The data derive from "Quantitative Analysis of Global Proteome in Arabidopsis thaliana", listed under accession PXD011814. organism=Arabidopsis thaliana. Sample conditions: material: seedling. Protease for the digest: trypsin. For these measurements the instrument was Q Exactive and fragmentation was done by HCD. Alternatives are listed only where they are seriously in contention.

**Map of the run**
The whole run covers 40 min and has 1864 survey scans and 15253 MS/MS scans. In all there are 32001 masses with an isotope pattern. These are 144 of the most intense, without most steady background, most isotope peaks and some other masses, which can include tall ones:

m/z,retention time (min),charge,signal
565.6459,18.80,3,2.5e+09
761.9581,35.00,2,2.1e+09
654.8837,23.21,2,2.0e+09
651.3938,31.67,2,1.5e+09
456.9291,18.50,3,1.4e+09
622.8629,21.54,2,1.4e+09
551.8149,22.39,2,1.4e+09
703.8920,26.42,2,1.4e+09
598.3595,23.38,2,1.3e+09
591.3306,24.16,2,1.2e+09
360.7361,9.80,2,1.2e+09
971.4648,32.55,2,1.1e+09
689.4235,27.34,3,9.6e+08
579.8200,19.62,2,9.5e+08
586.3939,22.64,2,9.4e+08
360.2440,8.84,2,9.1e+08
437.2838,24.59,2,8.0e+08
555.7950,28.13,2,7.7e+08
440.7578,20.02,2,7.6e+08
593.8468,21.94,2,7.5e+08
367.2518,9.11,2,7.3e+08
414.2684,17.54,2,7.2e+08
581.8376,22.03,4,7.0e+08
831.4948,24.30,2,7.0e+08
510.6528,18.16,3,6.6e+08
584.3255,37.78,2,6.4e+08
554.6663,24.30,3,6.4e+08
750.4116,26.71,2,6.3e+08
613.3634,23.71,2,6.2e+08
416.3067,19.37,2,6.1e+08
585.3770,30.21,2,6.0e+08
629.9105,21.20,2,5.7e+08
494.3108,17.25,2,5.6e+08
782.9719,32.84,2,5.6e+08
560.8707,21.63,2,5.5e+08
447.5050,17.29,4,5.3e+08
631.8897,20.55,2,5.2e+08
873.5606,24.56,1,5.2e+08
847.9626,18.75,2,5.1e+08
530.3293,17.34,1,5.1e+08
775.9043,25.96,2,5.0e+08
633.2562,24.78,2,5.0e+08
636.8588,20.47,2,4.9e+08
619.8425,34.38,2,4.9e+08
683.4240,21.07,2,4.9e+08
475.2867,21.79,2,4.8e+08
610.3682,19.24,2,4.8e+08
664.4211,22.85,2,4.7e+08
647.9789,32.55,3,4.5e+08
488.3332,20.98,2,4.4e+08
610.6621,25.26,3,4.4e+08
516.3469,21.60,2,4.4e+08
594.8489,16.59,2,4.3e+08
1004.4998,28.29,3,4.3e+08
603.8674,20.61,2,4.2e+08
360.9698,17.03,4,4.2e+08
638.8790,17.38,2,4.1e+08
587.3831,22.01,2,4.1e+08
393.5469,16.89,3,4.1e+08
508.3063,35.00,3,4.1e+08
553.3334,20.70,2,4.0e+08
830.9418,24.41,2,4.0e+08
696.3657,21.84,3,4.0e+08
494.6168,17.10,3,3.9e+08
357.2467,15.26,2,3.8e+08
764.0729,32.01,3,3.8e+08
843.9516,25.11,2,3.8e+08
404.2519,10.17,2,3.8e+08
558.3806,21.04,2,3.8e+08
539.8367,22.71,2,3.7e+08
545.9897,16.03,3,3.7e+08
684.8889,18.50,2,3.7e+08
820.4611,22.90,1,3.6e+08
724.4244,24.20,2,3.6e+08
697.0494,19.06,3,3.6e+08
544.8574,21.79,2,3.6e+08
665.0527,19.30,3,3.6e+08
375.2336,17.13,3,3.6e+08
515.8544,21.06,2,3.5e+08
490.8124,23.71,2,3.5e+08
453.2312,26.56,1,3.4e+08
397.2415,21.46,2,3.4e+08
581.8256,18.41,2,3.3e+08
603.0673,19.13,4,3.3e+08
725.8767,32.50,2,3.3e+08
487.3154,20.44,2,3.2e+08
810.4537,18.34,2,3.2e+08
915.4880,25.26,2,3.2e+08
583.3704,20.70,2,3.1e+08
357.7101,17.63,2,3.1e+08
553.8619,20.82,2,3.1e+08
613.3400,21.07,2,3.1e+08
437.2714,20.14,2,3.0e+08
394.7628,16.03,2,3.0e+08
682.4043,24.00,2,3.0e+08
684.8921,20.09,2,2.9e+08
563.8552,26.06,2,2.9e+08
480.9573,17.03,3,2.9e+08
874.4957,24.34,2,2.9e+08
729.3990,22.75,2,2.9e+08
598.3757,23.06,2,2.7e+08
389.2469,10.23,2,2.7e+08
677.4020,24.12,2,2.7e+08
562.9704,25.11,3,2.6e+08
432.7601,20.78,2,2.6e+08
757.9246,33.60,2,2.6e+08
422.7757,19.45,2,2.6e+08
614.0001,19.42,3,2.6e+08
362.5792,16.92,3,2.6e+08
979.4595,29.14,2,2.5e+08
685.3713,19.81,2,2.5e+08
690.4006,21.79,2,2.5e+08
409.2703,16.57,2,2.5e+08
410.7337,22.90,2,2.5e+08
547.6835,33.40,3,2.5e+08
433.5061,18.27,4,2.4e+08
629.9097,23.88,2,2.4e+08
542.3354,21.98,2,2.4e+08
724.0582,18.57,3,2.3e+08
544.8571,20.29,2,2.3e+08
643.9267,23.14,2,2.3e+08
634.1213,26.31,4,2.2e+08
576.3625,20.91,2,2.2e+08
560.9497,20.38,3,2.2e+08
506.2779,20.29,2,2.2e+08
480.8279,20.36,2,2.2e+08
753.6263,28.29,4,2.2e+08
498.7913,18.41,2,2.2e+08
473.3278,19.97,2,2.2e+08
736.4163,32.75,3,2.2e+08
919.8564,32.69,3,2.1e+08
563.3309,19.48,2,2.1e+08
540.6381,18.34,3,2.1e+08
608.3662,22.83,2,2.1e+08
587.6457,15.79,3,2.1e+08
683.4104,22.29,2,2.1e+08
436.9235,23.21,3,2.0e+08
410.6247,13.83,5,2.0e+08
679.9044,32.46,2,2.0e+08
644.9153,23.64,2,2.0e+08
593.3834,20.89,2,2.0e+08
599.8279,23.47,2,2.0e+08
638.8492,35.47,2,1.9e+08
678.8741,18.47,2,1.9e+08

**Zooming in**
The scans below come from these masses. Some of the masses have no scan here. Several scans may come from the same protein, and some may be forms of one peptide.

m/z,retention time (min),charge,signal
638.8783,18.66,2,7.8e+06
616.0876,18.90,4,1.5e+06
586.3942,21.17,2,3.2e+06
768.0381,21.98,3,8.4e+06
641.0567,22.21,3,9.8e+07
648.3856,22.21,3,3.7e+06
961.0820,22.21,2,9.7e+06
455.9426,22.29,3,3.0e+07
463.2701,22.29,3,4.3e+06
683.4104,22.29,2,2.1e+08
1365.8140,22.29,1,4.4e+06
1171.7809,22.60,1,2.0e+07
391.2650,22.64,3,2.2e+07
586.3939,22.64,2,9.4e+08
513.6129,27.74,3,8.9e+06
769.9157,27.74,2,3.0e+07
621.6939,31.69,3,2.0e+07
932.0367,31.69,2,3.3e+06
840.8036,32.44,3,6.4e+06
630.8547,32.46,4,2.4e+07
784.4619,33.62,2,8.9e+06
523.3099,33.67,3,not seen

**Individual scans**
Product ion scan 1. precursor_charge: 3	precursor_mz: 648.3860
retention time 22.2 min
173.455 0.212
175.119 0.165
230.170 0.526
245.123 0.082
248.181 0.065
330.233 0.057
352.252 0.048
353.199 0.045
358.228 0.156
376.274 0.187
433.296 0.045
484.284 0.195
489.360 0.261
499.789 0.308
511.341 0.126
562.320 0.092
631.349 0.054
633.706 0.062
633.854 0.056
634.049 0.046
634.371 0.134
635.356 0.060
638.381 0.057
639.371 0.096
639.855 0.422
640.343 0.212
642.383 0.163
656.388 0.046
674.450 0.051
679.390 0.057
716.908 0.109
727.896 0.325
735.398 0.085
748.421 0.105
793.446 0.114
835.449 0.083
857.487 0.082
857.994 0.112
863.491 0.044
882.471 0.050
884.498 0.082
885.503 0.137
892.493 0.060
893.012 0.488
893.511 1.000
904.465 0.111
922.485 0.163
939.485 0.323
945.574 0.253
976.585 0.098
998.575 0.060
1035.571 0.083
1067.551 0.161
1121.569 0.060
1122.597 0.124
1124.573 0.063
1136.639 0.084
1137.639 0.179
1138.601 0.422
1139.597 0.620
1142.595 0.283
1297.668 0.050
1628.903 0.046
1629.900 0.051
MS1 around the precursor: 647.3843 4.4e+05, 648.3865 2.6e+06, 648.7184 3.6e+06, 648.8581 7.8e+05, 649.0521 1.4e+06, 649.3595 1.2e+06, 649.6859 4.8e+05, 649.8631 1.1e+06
Candidates, best first: no confident match

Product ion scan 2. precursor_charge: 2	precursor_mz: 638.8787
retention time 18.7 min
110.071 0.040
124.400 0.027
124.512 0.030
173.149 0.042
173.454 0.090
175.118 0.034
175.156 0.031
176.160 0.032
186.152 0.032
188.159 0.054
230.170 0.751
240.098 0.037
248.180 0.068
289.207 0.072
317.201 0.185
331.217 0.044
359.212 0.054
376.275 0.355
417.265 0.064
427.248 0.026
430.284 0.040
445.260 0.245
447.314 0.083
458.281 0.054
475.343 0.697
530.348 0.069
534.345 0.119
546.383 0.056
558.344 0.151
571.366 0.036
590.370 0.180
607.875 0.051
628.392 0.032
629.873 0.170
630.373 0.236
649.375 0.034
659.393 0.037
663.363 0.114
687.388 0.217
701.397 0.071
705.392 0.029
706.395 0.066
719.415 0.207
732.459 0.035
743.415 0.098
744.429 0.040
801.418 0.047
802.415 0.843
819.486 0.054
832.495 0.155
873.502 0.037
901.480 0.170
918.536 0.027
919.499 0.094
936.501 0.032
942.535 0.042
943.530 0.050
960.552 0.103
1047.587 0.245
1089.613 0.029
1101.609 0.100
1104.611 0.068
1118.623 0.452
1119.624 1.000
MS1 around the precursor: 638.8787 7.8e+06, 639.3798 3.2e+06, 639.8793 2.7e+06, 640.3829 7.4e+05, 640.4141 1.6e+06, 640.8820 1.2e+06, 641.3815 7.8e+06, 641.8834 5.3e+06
Candidates, best first: {"[+229.1629]-SQLEDVK[+229.1629]": "99%"}
From: hypothetical protein (At3g20680, A0A384KMG1)
Annotated peaks: 230.170: whole tag | 289.207: a1 | 317.201: b1 | 376.275: y1 | 417.265: a2 | 427.248: b2-H2O | 445.260: b2 | 475.343: y2 | 530.348: a3 | 558.344: b3 | 590.370: y3 | 629.873: p-H2O^2 | 630.373: p-H2O^2 M+1 | 659.393: a4 | 687.388: b4 | 701.397: y4-H2O | 719.415: y4 | 802.415: b5 | 832.495: y5 | 901.480: b6 | 942.535: y6-H2O | 943.530: y6-NH3 | 960.552: y6

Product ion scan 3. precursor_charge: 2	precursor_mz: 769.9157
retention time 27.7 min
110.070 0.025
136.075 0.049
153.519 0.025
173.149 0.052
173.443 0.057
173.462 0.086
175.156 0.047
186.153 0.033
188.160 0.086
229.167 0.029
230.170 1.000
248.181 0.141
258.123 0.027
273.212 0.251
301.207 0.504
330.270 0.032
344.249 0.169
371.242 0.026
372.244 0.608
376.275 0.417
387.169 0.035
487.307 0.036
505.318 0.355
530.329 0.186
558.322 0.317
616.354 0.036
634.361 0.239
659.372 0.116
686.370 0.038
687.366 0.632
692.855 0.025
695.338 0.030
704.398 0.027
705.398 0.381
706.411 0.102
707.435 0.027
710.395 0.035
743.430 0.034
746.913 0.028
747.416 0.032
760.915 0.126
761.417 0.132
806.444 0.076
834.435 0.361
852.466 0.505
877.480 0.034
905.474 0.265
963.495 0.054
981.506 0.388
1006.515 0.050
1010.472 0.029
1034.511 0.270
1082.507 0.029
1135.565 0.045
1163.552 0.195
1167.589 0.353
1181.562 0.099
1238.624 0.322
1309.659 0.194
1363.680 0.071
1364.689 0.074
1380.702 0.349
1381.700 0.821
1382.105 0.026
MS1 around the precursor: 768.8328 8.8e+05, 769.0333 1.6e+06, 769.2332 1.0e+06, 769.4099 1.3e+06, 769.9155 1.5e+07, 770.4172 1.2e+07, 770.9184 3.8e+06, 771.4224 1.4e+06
Candidates, best first: {"[+229.1629]-AAWEFAEEK[+229.1629]": "99%"}
From: NAD-dependent epimerase/dehydratase domain-containing protein (At5g58490, A0A178UP34)
Annotated peaks: 230.170: whole tag | 258.123: AW internal | 273.212: a1 | 301.207: b1 | 344.249: a2 | 372.244: b2 | 376.275: y1 | 387.169: AWE internal | 487.307: y2-H2O | 505.318: y2 | 530.329: a3 | 558.322: b3 | 616.354: y3-H2O | 634.361: y3 | 659.372: a4 | 687.366: b4 | 705.398: y4 | 760.915: p-H2O^2 | 761.417: p-H2O^2 M+1 | 806.444: a5 | 834.435: b5 | 852.466: y5 | 877.480: a6 | 905.474: b6 | 963.495: y6-H2O | 981.506: y6 | 1006.515: a7 | 1034.511: b7 | 1135.565: a8 | 1163.552: b8 | 1167.589: y7 | 1238.624: y8

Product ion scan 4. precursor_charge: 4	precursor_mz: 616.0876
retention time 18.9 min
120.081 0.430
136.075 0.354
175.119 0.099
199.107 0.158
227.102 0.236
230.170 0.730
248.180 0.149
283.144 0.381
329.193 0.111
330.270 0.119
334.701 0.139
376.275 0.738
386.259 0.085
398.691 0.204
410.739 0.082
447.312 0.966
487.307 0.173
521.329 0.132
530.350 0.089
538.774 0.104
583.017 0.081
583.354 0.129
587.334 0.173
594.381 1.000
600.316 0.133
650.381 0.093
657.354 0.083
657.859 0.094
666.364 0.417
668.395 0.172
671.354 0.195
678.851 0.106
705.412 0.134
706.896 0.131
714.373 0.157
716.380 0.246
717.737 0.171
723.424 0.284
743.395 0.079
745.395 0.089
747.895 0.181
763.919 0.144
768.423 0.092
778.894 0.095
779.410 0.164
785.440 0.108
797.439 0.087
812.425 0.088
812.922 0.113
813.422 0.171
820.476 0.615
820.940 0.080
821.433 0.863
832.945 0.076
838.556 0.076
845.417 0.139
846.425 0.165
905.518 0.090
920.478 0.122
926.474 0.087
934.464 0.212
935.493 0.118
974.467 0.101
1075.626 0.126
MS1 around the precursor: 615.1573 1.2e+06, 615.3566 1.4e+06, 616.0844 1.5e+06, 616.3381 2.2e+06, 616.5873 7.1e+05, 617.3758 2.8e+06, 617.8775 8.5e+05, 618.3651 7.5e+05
Candidates, best first: {"FYK[+229.1629]EEEK[+229.1629]NDPEFAK[+229.1629]": "99%"}
From: Phosphoglycerate kinase 1, chloroplastic (PGK1, Q9LD57)
Annotated peaks: 120.081: Imm-F | 136.075: Imm-Y | 199.107: PE-CO internal | 227.102: PE internal | 230.170: whole tag | 283.144: a2 | 334.701: b3^2 | 376.275: y1 | 410.739: y5^2 | 447.312: y2 | 487.307: K[+229.1629]E internal | 521.329: YK[+229.1629] internal | 587.334: K[+229.1629]ND internal | 594.381: y3 | 650.381: b3-H2O | 668.395: b3 | 705.412: y4-H2O | 706.896: b7^2 | 716.380: EK[+229.1629]ND internal | 717.737: y12^3 | 723.424: y4 | 745.395: K[+229.1629]EEE internal | 763.919: b8^2 | 768.423: y9^2 | 779.410: YK[+229.1629]EE internal | 797.439: b4 | 812.425: b9-H2O^2 | 812.922: b9-NH3^2 | 813.422: b9-NH3^2 M+1 | 820.476: y5 | 821.433: b9^2 | 832.945: y10^2 | 926.474: b5 | 934.464: b11^2 | 935.493: y6

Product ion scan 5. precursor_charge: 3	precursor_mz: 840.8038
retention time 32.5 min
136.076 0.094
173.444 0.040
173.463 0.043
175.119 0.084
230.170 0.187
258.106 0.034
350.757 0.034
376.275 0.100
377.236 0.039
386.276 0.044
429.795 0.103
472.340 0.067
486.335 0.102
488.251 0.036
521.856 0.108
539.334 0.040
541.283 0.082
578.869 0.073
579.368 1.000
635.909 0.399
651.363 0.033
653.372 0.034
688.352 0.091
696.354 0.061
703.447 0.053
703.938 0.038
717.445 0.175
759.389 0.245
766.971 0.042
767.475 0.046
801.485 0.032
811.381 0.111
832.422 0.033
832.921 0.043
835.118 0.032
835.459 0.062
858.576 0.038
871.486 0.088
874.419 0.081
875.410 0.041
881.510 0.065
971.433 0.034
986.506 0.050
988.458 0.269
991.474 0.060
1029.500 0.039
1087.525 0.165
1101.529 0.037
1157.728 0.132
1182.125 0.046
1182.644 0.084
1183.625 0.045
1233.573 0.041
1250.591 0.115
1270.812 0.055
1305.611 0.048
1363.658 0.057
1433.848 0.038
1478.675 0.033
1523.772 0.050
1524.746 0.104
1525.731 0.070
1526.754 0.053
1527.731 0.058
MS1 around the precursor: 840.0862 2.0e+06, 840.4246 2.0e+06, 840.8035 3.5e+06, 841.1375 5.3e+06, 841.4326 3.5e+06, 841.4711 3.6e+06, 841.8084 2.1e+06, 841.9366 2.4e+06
Candidates, best first: {"[+229.1629]-K[+229.1629]LASLADLYVNDAFGTAHR": "99%"}
From: Phosphoglycerate kinase 1, chloroplastic (PGK1, Q9LD57) (or a close relative)
Annotated peaks: 136.076: Imm-Y | 175.119: y1 | 230.170: whole tag | 350.757: b2^2 | 386.276: b3^2 | 429.795: b4^2 | 486.335: b5^2 | 521.856: b6^2 | 541.283: y5 | 579.368: b7^2 | 635.909: b8^2 | 688.352: y6 | 717.445: b9^2 | 759.389: y7 | 766.971: b10^2 | 767.475: b10^2 M+1 | 835.118: p-NH3^3 | 835.459: p-NH3^3 M+1 | 858.576: b4 | 874.419: y8 | 881.510: b12^2 | 971.433: y9-NH3 | 988.458: y9 | 1087.525: y10 | 1157.728: b7 | 1233.573: y11-NH3 | 1250.591: y11 | 1270.812: b8 | 1363.658: y12

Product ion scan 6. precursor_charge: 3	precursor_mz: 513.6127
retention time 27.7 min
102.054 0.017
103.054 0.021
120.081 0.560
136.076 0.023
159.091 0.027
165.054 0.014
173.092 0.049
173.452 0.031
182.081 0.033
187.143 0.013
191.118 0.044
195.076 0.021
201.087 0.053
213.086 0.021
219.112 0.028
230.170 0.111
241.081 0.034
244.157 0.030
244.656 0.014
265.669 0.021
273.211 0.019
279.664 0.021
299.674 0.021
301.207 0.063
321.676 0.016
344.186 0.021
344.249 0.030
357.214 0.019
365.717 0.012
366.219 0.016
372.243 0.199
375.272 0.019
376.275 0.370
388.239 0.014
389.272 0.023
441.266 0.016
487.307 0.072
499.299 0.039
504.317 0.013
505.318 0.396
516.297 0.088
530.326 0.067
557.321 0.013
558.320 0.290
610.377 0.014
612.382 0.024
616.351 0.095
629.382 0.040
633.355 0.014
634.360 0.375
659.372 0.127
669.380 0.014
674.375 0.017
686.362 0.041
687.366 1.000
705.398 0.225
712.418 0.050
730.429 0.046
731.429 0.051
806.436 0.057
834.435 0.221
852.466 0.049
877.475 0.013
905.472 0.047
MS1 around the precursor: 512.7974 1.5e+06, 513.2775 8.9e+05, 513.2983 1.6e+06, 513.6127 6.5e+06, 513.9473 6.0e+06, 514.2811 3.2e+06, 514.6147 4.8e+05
The same neutral mass as scan 3, in a different charge state and at about the same time. Shared peaks include scan 3's b4, b5, b6, y1, y2, y3, y4 and y5.
Candidates, best first: {"[+229.1629]-AAWEFAEEK[+229.1629]": "99%"}
From: NAD-dependent epimerase/dehydratase domain-containing protein (At5g58490, A0A178UP34)
Annotated peaks: 102.054: Imm-E | 120.081: Imm-F | 159.091: Imm-W | 173.092: AE-CO internal | 191.118: FA-CO internal | 201.087: AE internal | 219.112: FA internal | 230.170: whole tag | 244.157: y2-H2O^2 | 273.211: a1 | 301.207: b1 | 344.249: a2 | 372.243: b2 | 376.275: y1 | 487.307: y2-H2O | 505.318: y2 | 530.326: a3 | 558.320: b3 | 616.351: y3-H2O | 634.360: y3 | 659.372: a4 | 687.366: b4 | 705.398: y4 | 806.436: a5 | 834.435: b5 | 852.466: y5 | 877.475: a6 | 905.472: b6

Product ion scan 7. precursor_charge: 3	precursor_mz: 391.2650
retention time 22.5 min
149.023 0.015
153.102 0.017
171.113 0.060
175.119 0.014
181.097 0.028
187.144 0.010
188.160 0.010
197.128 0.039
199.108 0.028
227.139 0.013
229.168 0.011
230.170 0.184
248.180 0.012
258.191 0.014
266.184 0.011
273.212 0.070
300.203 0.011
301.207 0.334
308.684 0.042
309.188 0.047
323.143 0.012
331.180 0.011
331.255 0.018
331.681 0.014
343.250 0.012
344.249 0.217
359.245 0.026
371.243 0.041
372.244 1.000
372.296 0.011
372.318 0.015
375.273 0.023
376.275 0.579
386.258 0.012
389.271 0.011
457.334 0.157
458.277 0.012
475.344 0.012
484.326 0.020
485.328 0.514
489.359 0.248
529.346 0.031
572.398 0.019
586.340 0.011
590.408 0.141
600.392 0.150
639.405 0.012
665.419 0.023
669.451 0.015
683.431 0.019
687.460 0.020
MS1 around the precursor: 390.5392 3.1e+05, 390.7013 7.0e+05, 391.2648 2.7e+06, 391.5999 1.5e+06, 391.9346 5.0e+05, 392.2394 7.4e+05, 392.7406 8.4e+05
Candidates, best first: {"[+229.1629]-AAIPTIK[+229.1629]": "99%"}
From: Phosphoglycerate kinase 1, chloroplastic (PGK1, Q9LD57) (or a close relative)
Annotated peaks: 171.113: PT-CO internal | 181.097: PT-H2O internal | 199.108: PT internal | 230.170: whole tag | 273.212: a1 | 301.207: b1 | 344.249: a2 | 359.245: y1-NH3 | 372.244: b2 | 376.275: y1 | 457.334: a3 | 485.328: b3 | 489.359: y2 | 572.398: y3-H2O | 590.408: y3 | 665.419: b5-H2O | 669.451: y4-H2O | 683.431: b5 | 687.460: y4

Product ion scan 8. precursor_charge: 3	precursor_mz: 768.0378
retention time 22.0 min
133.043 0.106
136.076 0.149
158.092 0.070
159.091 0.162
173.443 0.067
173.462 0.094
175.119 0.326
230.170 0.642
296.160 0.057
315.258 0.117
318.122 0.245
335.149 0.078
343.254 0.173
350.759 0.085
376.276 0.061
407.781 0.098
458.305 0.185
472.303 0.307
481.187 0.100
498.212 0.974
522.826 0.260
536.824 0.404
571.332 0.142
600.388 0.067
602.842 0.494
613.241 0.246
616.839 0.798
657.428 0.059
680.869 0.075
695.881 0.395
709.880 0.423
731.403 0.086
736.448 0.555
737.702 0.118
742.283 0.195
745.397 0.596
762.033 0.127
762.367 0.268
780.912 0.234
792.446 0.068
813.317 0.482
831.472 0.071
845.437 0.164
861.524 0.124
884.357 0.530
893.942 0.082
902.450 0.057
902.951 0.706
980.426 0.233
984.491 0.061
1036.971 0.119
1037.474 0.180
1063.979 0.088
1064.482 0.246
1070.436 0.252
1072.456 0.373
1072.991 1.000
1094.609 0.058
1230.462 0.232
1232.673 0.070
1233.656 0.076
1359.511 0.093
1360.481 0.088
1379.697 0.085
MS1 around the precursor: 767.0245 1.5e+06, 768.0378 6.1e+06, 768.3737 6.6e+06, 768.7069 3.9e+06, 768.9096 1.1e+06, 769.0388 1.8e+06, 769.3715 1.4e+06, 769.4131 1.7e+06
Candidates, best first: {"[+229.1629]-IK[+229.1629]NEEC[+57.0215]WAAEDYC[+57.0215]R": "99%"}
From: NAD-dependent epimerase/dehydratase domain-containing protein (At5g58490, A0A178UP34)
Annotated peaks: 133.043: Imm-C(cam) | 136.076: Imm-Y | 158.092: y1-NH3 | 159.091: Imm-W | 175.119: y1 | 230.170: whole tag | 315.258: a1 | 318.122: y2-NH3 | 335.149: y2 | 343.254: b1 | 350.759: b2^2 | 407.781: b3^2 | 472.303: b4^2 | 481.187: y3-NH3 | 498.212: y3 | 536.824: b5^2 | 613.241: y4 | 616.839: b6^2 | 709.880: b7^2 | 742.283: y5 | 745.397: b8^2 | 762.033: p-H2O^3 | 762.367: p-NH3^3 | 780.912: b9^2 | 813.317: y6 | 845.437: b10^2 | 884.357: y7 | 893.942: b11-H2O^2 | 902.951: b11^2 | 980.426: y13^2 | 984.491: b12^2 | 1070.436: y8 | 1230.462: y9 | 1232.673: b6 | 1359.511: y10

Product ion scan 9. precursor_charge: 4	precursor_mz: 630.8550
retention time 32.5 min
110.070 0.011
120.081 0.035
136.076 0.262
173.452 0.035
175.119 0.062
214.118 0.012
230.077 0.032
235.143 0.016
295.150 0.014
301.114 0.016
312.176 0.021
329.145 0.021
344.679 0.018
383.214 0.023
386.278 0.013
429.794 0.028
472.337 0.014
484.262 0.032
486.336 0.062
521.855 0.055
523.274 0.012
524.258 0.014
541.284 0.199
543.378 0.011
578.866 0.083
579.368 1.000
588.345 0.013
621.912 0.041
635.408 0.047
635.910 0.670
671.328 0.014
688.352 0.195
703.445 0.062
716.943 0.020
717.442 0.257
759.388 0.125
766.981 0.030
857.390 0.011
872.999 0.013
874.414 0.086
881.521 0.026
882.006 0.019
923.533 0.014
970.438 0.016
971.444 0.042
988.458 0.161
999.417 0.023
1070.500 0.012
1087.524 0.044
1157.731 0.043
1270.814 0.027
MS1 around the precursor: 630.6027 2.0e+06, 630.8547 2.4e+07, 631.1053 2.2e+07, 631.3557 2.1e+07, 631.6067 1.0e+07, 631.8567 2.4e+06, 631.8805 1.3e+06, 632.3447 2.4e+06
The same neutral mass as scan 5, at another charge and at about the same time. Recurring here: scan 5's b10^2, y1, y5, y6, y7, y8, y9 and y10.
Candidates, best first: {"[+229.1629]-K[+229.1629]LASLADLYVNDAFGTAHR": "99%"}
From: Phosphoglycerate kinase 1, chloroplastic (PGK1, Q9LD57) (or a close relative)
Annotated peaks: 110.070: Imm-H | 120.081: Imm-F | 136.076: Imm-Y | 175.119: y1 | 214.118: VN internal | 230.077: ND internal | 295.150: y2-NH3 | 301.114: NDA internal | 312.176: y2 | 329.145: VND internal | 344.679: y6^2 | 383.214: y3 | 386.278: b3^2 | 429.794: b4^2 | 484.262: y4 | 486.336: b5^2 | 521.855: b6^2 | 523.274: y5-H2O | 524.258: y5-NH3 | 541.284: y5 | 579.368: b7^2 | 635.910: b8^2 | 671.328: y6-NH3 | 688.352: y6 | 717.442: b9^2 | 759.388: y7 | 766.981: b10^2 | 857.390: y8-NH3 | 872.999: b12-NH3^2 | 874.414: y8 | 988.458: y9 | 1070.500: y10-NH3 | 1087.524: y10 | 1157.731: b7 | 1270.814: b8

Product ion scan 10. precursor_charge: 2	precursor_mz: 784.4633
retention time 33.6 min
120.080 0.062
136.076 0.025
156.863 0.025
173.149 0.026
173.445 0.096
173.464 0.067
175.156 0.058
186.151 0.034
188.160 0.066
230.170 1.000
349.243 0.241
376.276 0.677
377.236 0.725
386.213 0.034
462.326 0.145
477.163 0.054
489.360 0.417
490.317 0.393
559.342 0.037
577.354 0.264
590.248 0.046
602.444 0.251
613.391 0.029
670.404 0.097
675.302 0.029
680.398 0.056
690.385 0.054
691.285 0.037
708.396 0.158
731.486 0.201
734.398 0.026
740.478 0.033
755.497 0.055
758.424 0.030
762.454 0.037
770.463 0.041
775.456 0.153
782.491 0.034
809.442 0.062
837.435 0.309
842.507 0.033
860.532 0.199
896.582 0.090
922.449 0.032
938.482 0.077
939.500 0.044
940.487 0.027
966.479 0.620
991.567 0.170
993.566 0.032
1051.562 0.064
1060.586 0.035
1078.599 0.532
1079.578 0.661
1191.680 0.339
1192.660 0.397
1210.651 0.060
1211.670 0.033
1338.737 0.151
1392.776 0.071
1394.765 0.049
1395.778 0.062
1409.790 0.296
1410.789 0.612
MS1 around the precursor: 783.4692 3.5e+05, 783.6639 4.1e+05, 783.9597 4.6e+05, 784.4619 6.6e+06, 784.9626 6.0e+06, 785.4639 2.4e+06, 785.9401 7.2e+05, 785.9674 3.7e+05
Candidates, best first: {"[+229.1629]-FISMEEIIK[+229.1629]": "99%"}
From: NAD-dependent epimerase/dehydratase domain-containing protein (At5g58490, A0A178UP34)
Annotated peaks: 120.080: Imm-F | 230.170: whole tag | 349.243: a1 | 376.276: y1 | 377.236: b1 | 462.326: a2 | 477.163: SMEE internal | 489.360: y2 | 490.317: b2 | 559.342: b3-H2O | 577.354: b3 | 602.444: y3 | 680.398: a4 | 690.385: b4-H2O | 708.396: b4 | 731.486: y4 | 775.456: p-H2O^2 | 809.442: a5 | 837.435: b5 | 860.532: y5 | 938.482: a6 | 966.479: b6 | 991.567: y6 | 1060.586: y7-H2O | 1078.599: y7 | 1191.680: y8 | 1192.660: b8

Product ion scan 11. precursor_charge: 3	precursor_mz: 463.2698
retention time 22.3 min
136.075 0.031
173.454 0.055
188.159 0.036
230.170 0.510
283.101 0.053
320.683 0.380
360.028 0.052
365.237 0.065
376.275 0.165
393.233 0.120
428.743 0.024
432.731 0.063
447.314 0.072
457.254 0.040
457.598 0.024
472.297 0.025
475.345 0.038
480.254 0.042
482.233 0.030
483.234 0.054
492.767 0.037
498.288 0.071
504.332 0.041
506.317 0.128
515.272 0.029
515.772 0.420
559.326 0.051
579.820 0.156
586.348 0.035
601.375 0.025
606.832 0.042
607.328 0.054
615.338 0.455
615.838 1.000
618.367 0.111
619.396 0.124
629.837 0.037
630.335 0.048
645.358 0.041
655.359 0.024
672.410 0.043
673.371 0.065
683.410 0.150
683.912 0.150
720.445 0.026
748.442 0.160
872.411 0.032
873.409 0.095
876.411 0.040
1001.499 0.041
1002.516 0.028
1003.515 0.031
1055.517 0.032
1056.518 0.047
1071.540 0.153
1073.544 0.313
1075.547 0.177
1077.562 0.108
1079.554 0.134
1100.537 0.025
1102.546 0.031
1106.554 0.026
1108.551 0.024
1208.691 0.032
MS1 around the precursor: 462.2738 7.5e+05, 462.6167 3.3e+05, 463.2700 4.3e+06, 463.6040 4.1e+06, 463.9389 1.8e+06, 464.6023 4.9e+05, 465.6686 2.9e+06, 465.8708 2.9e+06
Candidates, best first: no peptide assigned

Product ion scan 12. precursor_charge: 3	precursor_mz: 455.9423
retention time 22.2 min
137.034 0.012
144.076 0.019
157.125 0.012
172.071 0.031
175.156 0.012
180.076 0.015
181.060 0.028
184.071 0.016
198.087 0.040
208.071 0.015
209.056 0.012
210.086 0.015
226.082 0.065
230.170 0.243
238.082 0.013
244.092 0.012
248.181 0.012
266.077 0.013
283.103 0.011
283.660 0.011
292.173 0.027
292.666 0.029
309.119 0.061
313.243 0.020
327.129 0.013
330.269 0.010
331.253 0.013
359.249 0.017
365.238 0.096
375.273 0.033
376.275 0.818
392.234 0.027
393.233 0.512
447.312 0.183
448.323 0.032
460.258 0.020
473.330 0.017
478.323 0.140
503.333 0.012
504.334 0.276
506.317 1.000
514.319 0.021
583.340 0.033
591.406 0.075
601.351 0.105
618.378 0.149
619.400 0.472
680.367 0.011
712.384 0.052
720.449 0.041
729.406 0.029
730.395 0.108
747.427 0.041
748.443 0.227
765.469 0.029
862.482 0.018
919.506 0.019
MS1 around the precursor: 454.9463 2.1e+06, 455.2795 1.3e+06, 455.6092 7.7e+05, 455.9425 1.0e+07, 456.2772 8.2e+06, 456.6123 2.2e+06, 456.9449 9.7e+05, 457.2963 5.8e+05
Candidates, best first: {"[+229.1629]-YLIENGAK[+229.1629]": "99%"}
From: Phosphoglycerate kinase 1, chloroplastic (PGK1, Q9LD57)
Annotated peaks: 144.076: NG-CO internal | 172.071: NG internal | 226.082: EN-H2O internal | 230.170: whole tag | 244.092: EN internal | 359.249: y1-NH3 | 365.238: a1 | 376.275: y1 | 393.233: b1 | 447.312: y2 | 478.323: a2 | 504.334: y3 | 506.317: b2 | 591.406: a3 | 601.351: y4-NH3 | 618.378: y4 | 619.400: b3 | 720.449: a4 | 729.406: y5-H2O | 730.395: y5-NH3 | 748.443: b4 | 862.482: b5 | 919.506: b6

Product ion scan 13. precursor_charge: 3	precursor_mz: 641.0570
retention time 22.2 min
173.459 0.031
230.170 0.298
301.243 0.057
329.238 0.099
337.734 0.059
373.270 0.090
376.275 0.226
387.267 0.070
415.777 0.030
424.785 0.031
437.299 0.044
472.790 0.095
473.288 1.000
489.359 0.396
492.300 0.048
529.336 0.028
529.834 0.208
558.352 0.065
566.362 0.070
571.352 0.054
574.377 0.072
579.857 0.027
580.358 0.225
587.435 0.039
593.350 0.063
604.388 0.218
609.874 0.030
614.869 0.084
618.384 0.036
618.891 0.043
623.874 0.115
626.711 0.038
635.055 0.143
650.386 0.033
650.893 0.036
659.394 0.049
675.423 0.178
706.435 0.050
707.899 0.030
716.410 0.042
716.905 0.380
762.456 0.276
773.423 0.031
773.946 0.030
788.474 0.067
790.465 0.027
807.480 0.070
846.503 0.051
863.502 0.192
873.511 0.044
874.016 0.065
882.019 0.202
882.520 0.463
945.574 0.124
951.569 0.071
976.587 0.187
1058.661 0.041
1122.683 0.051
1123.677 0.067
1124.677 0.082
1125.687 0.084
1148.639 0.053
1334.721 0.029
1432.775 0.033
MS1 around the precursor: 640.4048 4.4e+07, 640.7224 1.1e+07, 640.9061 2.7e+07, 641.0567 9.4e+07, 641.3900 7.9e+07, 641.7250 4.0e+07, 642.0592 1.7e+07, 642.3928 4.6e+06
Candidates, best first: {"[+229.1629]-K[+229.1629]SVGDLTSADLK[+229.1629]": "99%"}
From: Phosphoglycerate kinase 1, chloroplastic (PGK1, Q9LD57)
Annotated peaks: 230.170: whole tag | 337.734: b2^2 | 376.275: y1 | 387.267: b3^2 | 415.777: b4^2 | 473.288: b5^2 | 489.359: y2 | 529.834: b6^2 | 571.352: b7-H2O^2 | 580.358: b7^2 | 604.388: y3 | 614.869: b8-H2O^2 | 623.874: b8^2 | 635.055: p-H2O^3 | 650.386: b9-H2O^2 | 650.893: b9-H2O^2 M+1 | 659.394: b9^2 | 675.423: y4 | 707.899: b10-H2O^2 | 716.905: b10^2 | 762.456: y5 | 863.502: y6 | 945.574: b5 | 976.587: y7 | 1058.661: b6 | 1148.639: y9
Another precursor seems to contribute: [+229.1629]-VYTITPK[+229.1629], 2+, precursor 640.40. Ions: 492.300: b2 | 574.377: y3 | 593.350: b3 | 706.435: b4 | 807.480: b5 | 951.569: y6

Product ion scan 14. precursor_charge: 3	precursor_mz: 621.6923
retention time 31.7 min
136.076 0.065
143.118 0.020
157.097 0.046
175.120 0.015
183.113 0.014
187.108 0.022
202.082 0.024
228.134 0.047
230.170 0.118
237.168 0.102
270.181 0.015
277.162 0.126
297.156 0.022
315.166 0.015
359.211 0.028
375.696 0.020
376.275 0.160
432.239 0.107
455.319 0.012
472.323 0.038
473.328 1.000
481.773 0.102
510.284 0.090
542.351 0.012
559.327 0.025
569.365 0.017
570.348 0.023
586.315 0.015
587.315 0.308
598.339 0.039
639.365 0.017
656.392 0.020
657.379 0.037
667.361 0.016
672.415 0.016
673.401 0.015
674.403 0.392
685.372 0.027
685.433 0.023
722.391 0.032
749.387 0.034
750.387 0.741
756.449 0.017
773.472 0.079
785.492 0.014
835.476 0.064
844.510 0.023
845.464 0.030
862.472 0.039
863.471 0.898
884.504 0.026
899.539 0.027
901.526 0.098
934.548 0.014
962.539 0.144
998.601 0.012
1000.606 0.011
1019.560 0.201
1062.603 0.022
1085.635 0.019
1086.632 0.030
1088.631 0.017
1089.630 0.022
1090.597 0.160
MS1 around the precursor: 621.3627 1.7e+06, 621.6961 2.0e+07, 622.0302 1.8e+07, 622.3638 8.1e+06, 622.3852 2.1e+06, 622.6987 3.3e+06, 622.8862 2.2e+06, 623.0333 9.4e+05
Candidates, best first: {"[+229.1629]-ELDYLVGAVSNPK[+229.1629]": "99%"}
From: Phosphoglycerate kinase 1, chloroplastic (PGK1, Q9LD57) (or a close relative)
Annotated peaks: 136.076: Imm-Y | 157.097: VG internal | 187.108: VS internal | 202.082: SN internal | 228.134: VGA internal | 230.170: whole tag | 237.168: y2^2 | 270.181: LVG internal | 315.166: GAVS internal | 359.211: b1 | 376.275: y1 | 455.319: y2-H2O | 473.328: y2 | 559.327: a3 | 569.365: y3-H2O | 570.348: y3-NH3 | 656.392: y4-H2O | 657.379: y4-NH3 | 674.403: y4 | 722.391: a4 | 750.387: b4 | 756.449: y5-NH3 | 773.472: y5 | 835.476: a5 | 844.510: y6 | 845.464: b5-H2O | 863.471: b5 | 884.504: y7-NH3 | 901.526: y7 | 934.548: a6 | 962.539: b6 | 1000.606: y8 | 1019.560: b7 | 1062.603: a8 | 1090.597: b8

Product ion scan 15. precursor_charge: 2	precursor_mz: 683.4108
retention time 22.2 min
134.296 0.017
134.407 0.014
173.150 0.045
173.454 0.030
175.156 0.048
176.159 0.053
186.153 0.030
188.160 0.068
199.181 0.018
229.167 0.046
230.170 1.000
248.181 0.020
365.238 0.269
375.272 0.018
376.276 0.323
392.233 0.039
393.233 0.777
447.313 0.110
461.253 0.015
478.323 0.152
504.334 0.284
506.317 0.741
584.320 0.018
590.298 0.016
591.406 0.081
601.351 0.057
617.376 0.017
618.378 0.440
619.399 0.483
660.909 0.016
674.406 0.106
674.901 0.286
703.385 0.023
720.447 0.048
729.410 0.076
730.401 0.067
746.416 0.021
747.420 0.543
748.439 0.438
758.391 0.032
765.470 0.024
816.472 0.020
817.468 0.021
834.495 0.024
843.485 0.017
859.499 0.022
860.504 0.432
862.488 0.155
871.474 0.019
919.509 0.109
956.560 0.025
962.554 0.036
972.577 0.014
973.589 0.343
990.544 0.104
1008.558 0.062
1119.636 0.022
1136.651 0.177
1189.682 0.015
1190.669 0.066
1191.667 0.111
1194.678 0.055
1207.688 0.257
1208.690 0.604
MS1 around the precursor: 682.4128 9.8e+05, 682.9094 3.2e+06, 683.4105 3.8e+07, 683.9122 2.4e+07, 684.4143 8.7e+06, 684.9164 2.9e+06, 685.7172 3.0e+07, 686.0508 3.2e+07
The same neutral mass as scan 12, at another charge and at about the same time. Recurring here: scan 12's b3, b4, b5, b6, y1, y2, y3 and y4.
Candidates, best first: {"[+229.1629]-YLIENGAK[+229.1629]": "99%"}
From: Phosphoglycerate kinase 1, chloroplastic (PGK1, Q9LD57)
Annotated peaks: 230.170: whole tag | 365.238: a1 | 376.276: y1 | 393.233: b1 | 447.313: y2 | 478.323: a2 | 504.334: y3 | 506.317: b2 | 591.406: a3 | 601.351: y4-NH3 | 618.378: y4 | 619.399: b3 | 674.406: p-H2O^2 | 674.901: p-NH3^2 | 720.447: a4 | 729.410: y5-H2O | 747.420: y5 | 748.439: b4 | 834.495: a5 | 843.485: y6-NH3 | 860.504: y6 | 862.488: b5 | 919.509: b6 | 956.560: y7-NH3 | 962.554: a7 | 973.589: y7 | 990.544: b7

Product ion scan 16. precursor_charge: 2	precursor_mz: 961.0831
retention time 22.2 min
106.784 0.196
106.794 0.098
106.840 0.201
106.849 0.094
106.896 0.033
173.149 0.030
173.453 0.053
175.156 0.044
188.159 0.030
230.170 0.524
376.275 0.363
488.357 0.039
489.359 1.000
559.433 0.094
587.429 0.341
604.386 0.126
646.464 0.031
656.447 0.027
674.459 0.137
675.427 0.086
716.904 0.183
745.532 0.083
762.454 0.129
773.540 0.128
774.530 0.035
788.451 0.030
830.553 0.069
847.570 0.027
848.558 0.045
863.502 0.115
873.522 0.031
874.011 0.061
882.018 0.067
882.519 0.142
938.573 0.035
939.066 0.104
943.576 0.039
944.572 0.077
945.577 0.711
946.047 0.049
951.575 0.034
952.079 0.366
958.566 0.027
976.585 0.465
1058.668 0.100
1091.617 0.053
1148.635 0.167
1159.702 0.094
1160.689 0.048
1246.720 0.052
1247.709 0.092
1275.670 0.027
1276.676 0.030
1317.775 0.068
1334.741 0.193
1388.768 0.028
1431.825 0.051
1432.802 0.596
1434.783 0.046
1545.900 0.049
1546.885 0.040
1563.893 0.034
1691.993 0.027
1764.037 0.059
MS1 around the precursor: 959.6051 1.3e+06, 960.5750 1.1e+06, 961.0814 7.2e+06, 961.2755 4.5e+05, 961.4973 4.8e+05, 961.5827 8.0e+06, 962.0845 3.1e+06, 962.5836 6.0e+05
The same neutral mass as scan 13, in a different charge state and at about the same time. Recurring here: that scan's y1, y2, y3, y4, y5, y6, y7 and y9.
Candidates, best first: {"[+229.1629]-K[+229.1629]SVGDLTSADLK[+229.1629]": "99%"}
From: Phosphoglycerate kinase 1, chloroplastic (PGK1, Q9LD57)
Annotated peaks: 230.170: whole tag | 376.275: y1 | 489.359: y2 | 559.433: a1 | 587.429: b1 | 604.386: y3 | 646.464: a2 | 656.447: b2-H2O | 674.459: b2 | 675.427: y4 | 716.904: b10^2 | 745.532: a3 | 762.454: y5 | 830.553: b4 | 863.502: y6 | 945.577: b5 | 952.079: p-H2O^2 | 958.566: y7-H2O | 976.585: y7 | 1058.668: b6 | 1091.617: y8 | 1148.635: y9 | 1159.702: b7 | 1247.709: y10 | 1317.775: b9 | 1334.741: y11 | 1432.802: b10 | 1545.900: b11

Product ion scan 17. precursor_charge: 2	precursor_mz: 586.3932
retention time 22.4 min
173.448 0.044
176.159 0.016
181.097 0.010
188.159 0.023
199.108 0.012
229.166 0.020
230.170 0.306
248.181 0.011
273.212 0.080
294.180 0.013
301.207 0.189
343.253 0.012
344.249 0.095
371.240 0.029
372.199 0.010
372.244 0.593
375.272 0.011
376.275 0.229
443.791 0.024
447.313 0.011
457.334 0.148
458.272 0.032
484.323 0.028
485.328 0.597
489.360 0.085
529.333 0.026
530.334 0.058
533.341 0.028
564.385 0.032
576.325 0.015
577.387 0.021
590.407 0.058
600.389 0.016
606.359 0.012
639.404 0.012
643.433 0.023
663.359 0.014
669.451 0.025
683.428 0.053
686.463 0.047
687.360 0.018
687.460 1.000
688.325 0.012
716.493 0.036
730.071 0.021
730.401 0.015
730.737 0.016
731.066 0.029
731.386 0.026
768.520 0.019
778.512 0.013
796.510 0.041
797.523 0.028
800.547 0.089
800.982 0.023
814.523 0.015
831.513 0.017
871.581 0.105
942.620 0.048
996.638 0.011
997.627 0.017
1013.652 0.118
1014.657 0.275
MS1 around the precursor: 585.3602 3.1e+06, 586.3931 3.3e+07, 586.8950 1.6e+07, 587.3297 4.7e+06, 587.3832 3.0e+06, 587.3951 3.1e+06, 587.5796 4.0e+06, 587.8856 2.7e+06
The same neutral mass as scan 7, in a different charge state and at about the same time. Recurring here: that scan's b1, b2, b3, b5, y1, y2, y3 and y4.
Candidates, best first: {"[+229.1629]-AAIPTIK[+229.1629]": "99%"}
From: Phosphoglycerate kinase 1, chloroplastic (PGK1, Q9LD57) (or a close relative)
Annotated peaks: 181.097: PT-H2O internal | 199.108: PT internal | 230.170: whole tag | 273.212: a1 | 301.207: b1 | 344.249: a2 | 372.244: b2 | 376.275: y1 | 457.334: a3 | 485.328: b3 | 489.360: y2 | 577.387: p-H2O^2 | 590.407: y3 | 669.451: y4-H2O | 683.428: b5 | 687.460: y4 | 768.520: a6 | 796.510: b6 | 800.547: y5 | 871.581: y6

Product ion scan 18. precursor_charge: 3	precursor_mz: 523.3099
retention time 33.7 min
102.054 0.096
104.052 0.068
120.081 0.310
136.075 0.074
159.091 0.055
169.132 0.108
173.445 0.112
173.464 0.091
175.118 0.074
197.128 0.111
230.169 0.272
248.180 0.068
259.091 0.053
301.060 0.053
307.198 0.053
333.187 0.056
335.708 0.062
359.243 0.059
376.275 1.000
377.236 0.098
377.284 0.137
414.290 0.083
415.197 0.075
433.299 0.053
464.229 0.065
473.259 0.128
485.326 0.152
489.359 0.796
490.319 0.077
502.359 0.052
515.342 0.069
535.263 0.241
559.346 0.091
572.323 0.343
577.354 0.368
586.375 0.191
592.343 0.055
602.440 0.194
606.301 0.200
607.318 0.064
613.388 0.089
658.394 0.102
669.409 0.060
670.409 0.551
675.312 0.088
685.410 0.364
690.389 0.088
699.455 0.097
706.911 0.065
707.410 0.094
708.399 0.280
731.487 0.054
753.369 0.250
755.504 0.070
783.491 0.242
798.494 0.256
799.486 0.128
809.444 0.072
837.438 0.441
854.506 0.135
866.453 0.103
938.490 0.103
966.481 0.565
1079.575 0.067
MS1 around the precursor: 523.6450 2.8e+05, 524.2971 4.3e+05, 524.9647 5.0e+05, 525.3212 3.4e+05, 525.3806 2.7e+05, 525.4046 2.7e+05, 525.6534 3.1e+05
The same neutral mass as scan 10, in a different charge state and at about the same time. The peaks in common include scan 10's b3, b4, b5, b6, y1, y2, y3 and y4.
Candidates, best first: {"[+229.1629]-FISMEEIIK[+229.1629]": "99%"}
From: NAD-dependent epimerase/dehydratase domain-containing protein (At5g58490, A0A178UP34)
Annotated peaks: 102.054: Imm-E | 104.052: Imm-M | 120.081: Imm-F | 230.169: whole tag | 259.091: EE internal | 376.275: y1 | 377.236: b1 | 489.359: y2 | 490.319: b2 | 559.346: b3-H2O | 577.354: b3 | 602.440: y3 | 690.389: b4-H2O | 708.399: b4 | 731.487: y4 | 809.444: a5 | 837.438: b5 | 938.490: a6 | 966.481: b6

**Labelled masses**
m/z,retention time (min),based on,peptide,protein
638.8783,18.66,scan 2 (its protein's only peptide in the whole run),[+229.1629]-SQLEDVK[+229.1629],hypothetical protein (A0A384KMG1) (rests on one peptide)
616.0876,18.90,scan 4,FYK[+229.1629]EEEK[+229.1629]NDPEFAK[+229.1629],PGK1
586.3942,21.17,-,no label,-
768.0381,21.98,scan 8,[+229.1629]-IK[+229.1629]NEEC[+57.0215]WAAEDYC[+57.0215]R,NAD-dependent epimerase/dehydratase domain-containing protein (A0A178UP34)
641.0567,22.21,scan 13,[+229.1629]-K[+229.1629]SVGDLTSADLK[+229.1629],PGK1
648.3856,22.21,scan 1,no label,-
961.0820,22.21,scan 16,[+229.1629]-K[+229.1629]SVGDLTSADLK[+229.1629],PGK1
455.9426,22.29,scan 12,[+229.1629]-YLIENGAK[+229.1629],PGK1
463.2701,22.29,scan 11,no label,-
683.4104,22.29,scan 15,[+229.1629]-YLIENGAK[+229.1629],PGK1
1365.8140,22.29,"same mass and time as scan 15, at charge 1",[+229.1629]-YLIENGAK[+229.1629],PGK1
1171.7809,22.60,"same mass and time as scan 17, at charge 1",[+229.1629]-AAIPTIK[+229.1629],PGK1 (or a close relative)
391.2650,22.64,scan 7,[+229.1629]-AAIPTIK[+229.1629],PGK1 (or a close relative)
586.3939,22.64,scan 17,[+229.1629]-AAIPTIK[+229.1629],PGK1 (or a close relative)
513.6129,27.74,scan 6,[+229.1629]-AAWEFAEEK[+229.1629],NAD-dependent epimerase/dehydratase domain-containing protein (A0A178UP34)
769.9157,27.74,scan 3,[+229.1629]-AAWEFAEEK[+229.1629],NAD-dependent epimerase/dehydratase domain-containing protein (A0A178UP34)
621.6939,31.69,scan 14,[+229.1629]-ELDYLVGAVSNPK[+229.1629],PGK1 (or a close relative)
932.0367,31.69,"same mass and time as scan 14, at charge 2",[+229.1629]-ELDYLVGAVSNPK[+229.1629],PGK1 (or a close relative)
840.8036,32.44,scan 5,[+229.1629]-K[+229.1629]LASLADLYVNDAFGTAHR,PGK1 (or a close relative)
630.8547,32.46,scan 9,[+229.1629]-K[+229.1629]LASLADLYVNDAFGTAHR,PGK1 (or a close relative)
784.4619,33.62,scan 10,[+229.1629]-FISMEEIIK[+229.1629],NAD-dependent epimerase/dehydratase domain-containing protein (A0A178UP34)
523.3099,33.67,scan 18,[+229.1629]-FISMEEIIK[+229.1629],NAD-dependent epimerase/dehydratase domain-containing protein (A0A178UP34)

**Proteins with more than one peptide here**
- Scans 3, 6, 8, 10 and 18: 3 peptides of NAD-dependent epimerase/dehydratase domain-containing protein (At5g58490, A0A178UP34). These scans cover residues 144-157, 173-181 and 303-311 of its 324 residues.
- Scans 4, 5, 7, 9, 12, 13, 14, 15, 16 and 17: 6 peptides of Phosphoglycerate kinase 1, chloroplastic (PGK1, Q9LD57). These scans cover residues 80-91, 119-133, 198-230 and 254-266 of its 481 residues. 3 of the peptides could also come from a close relative.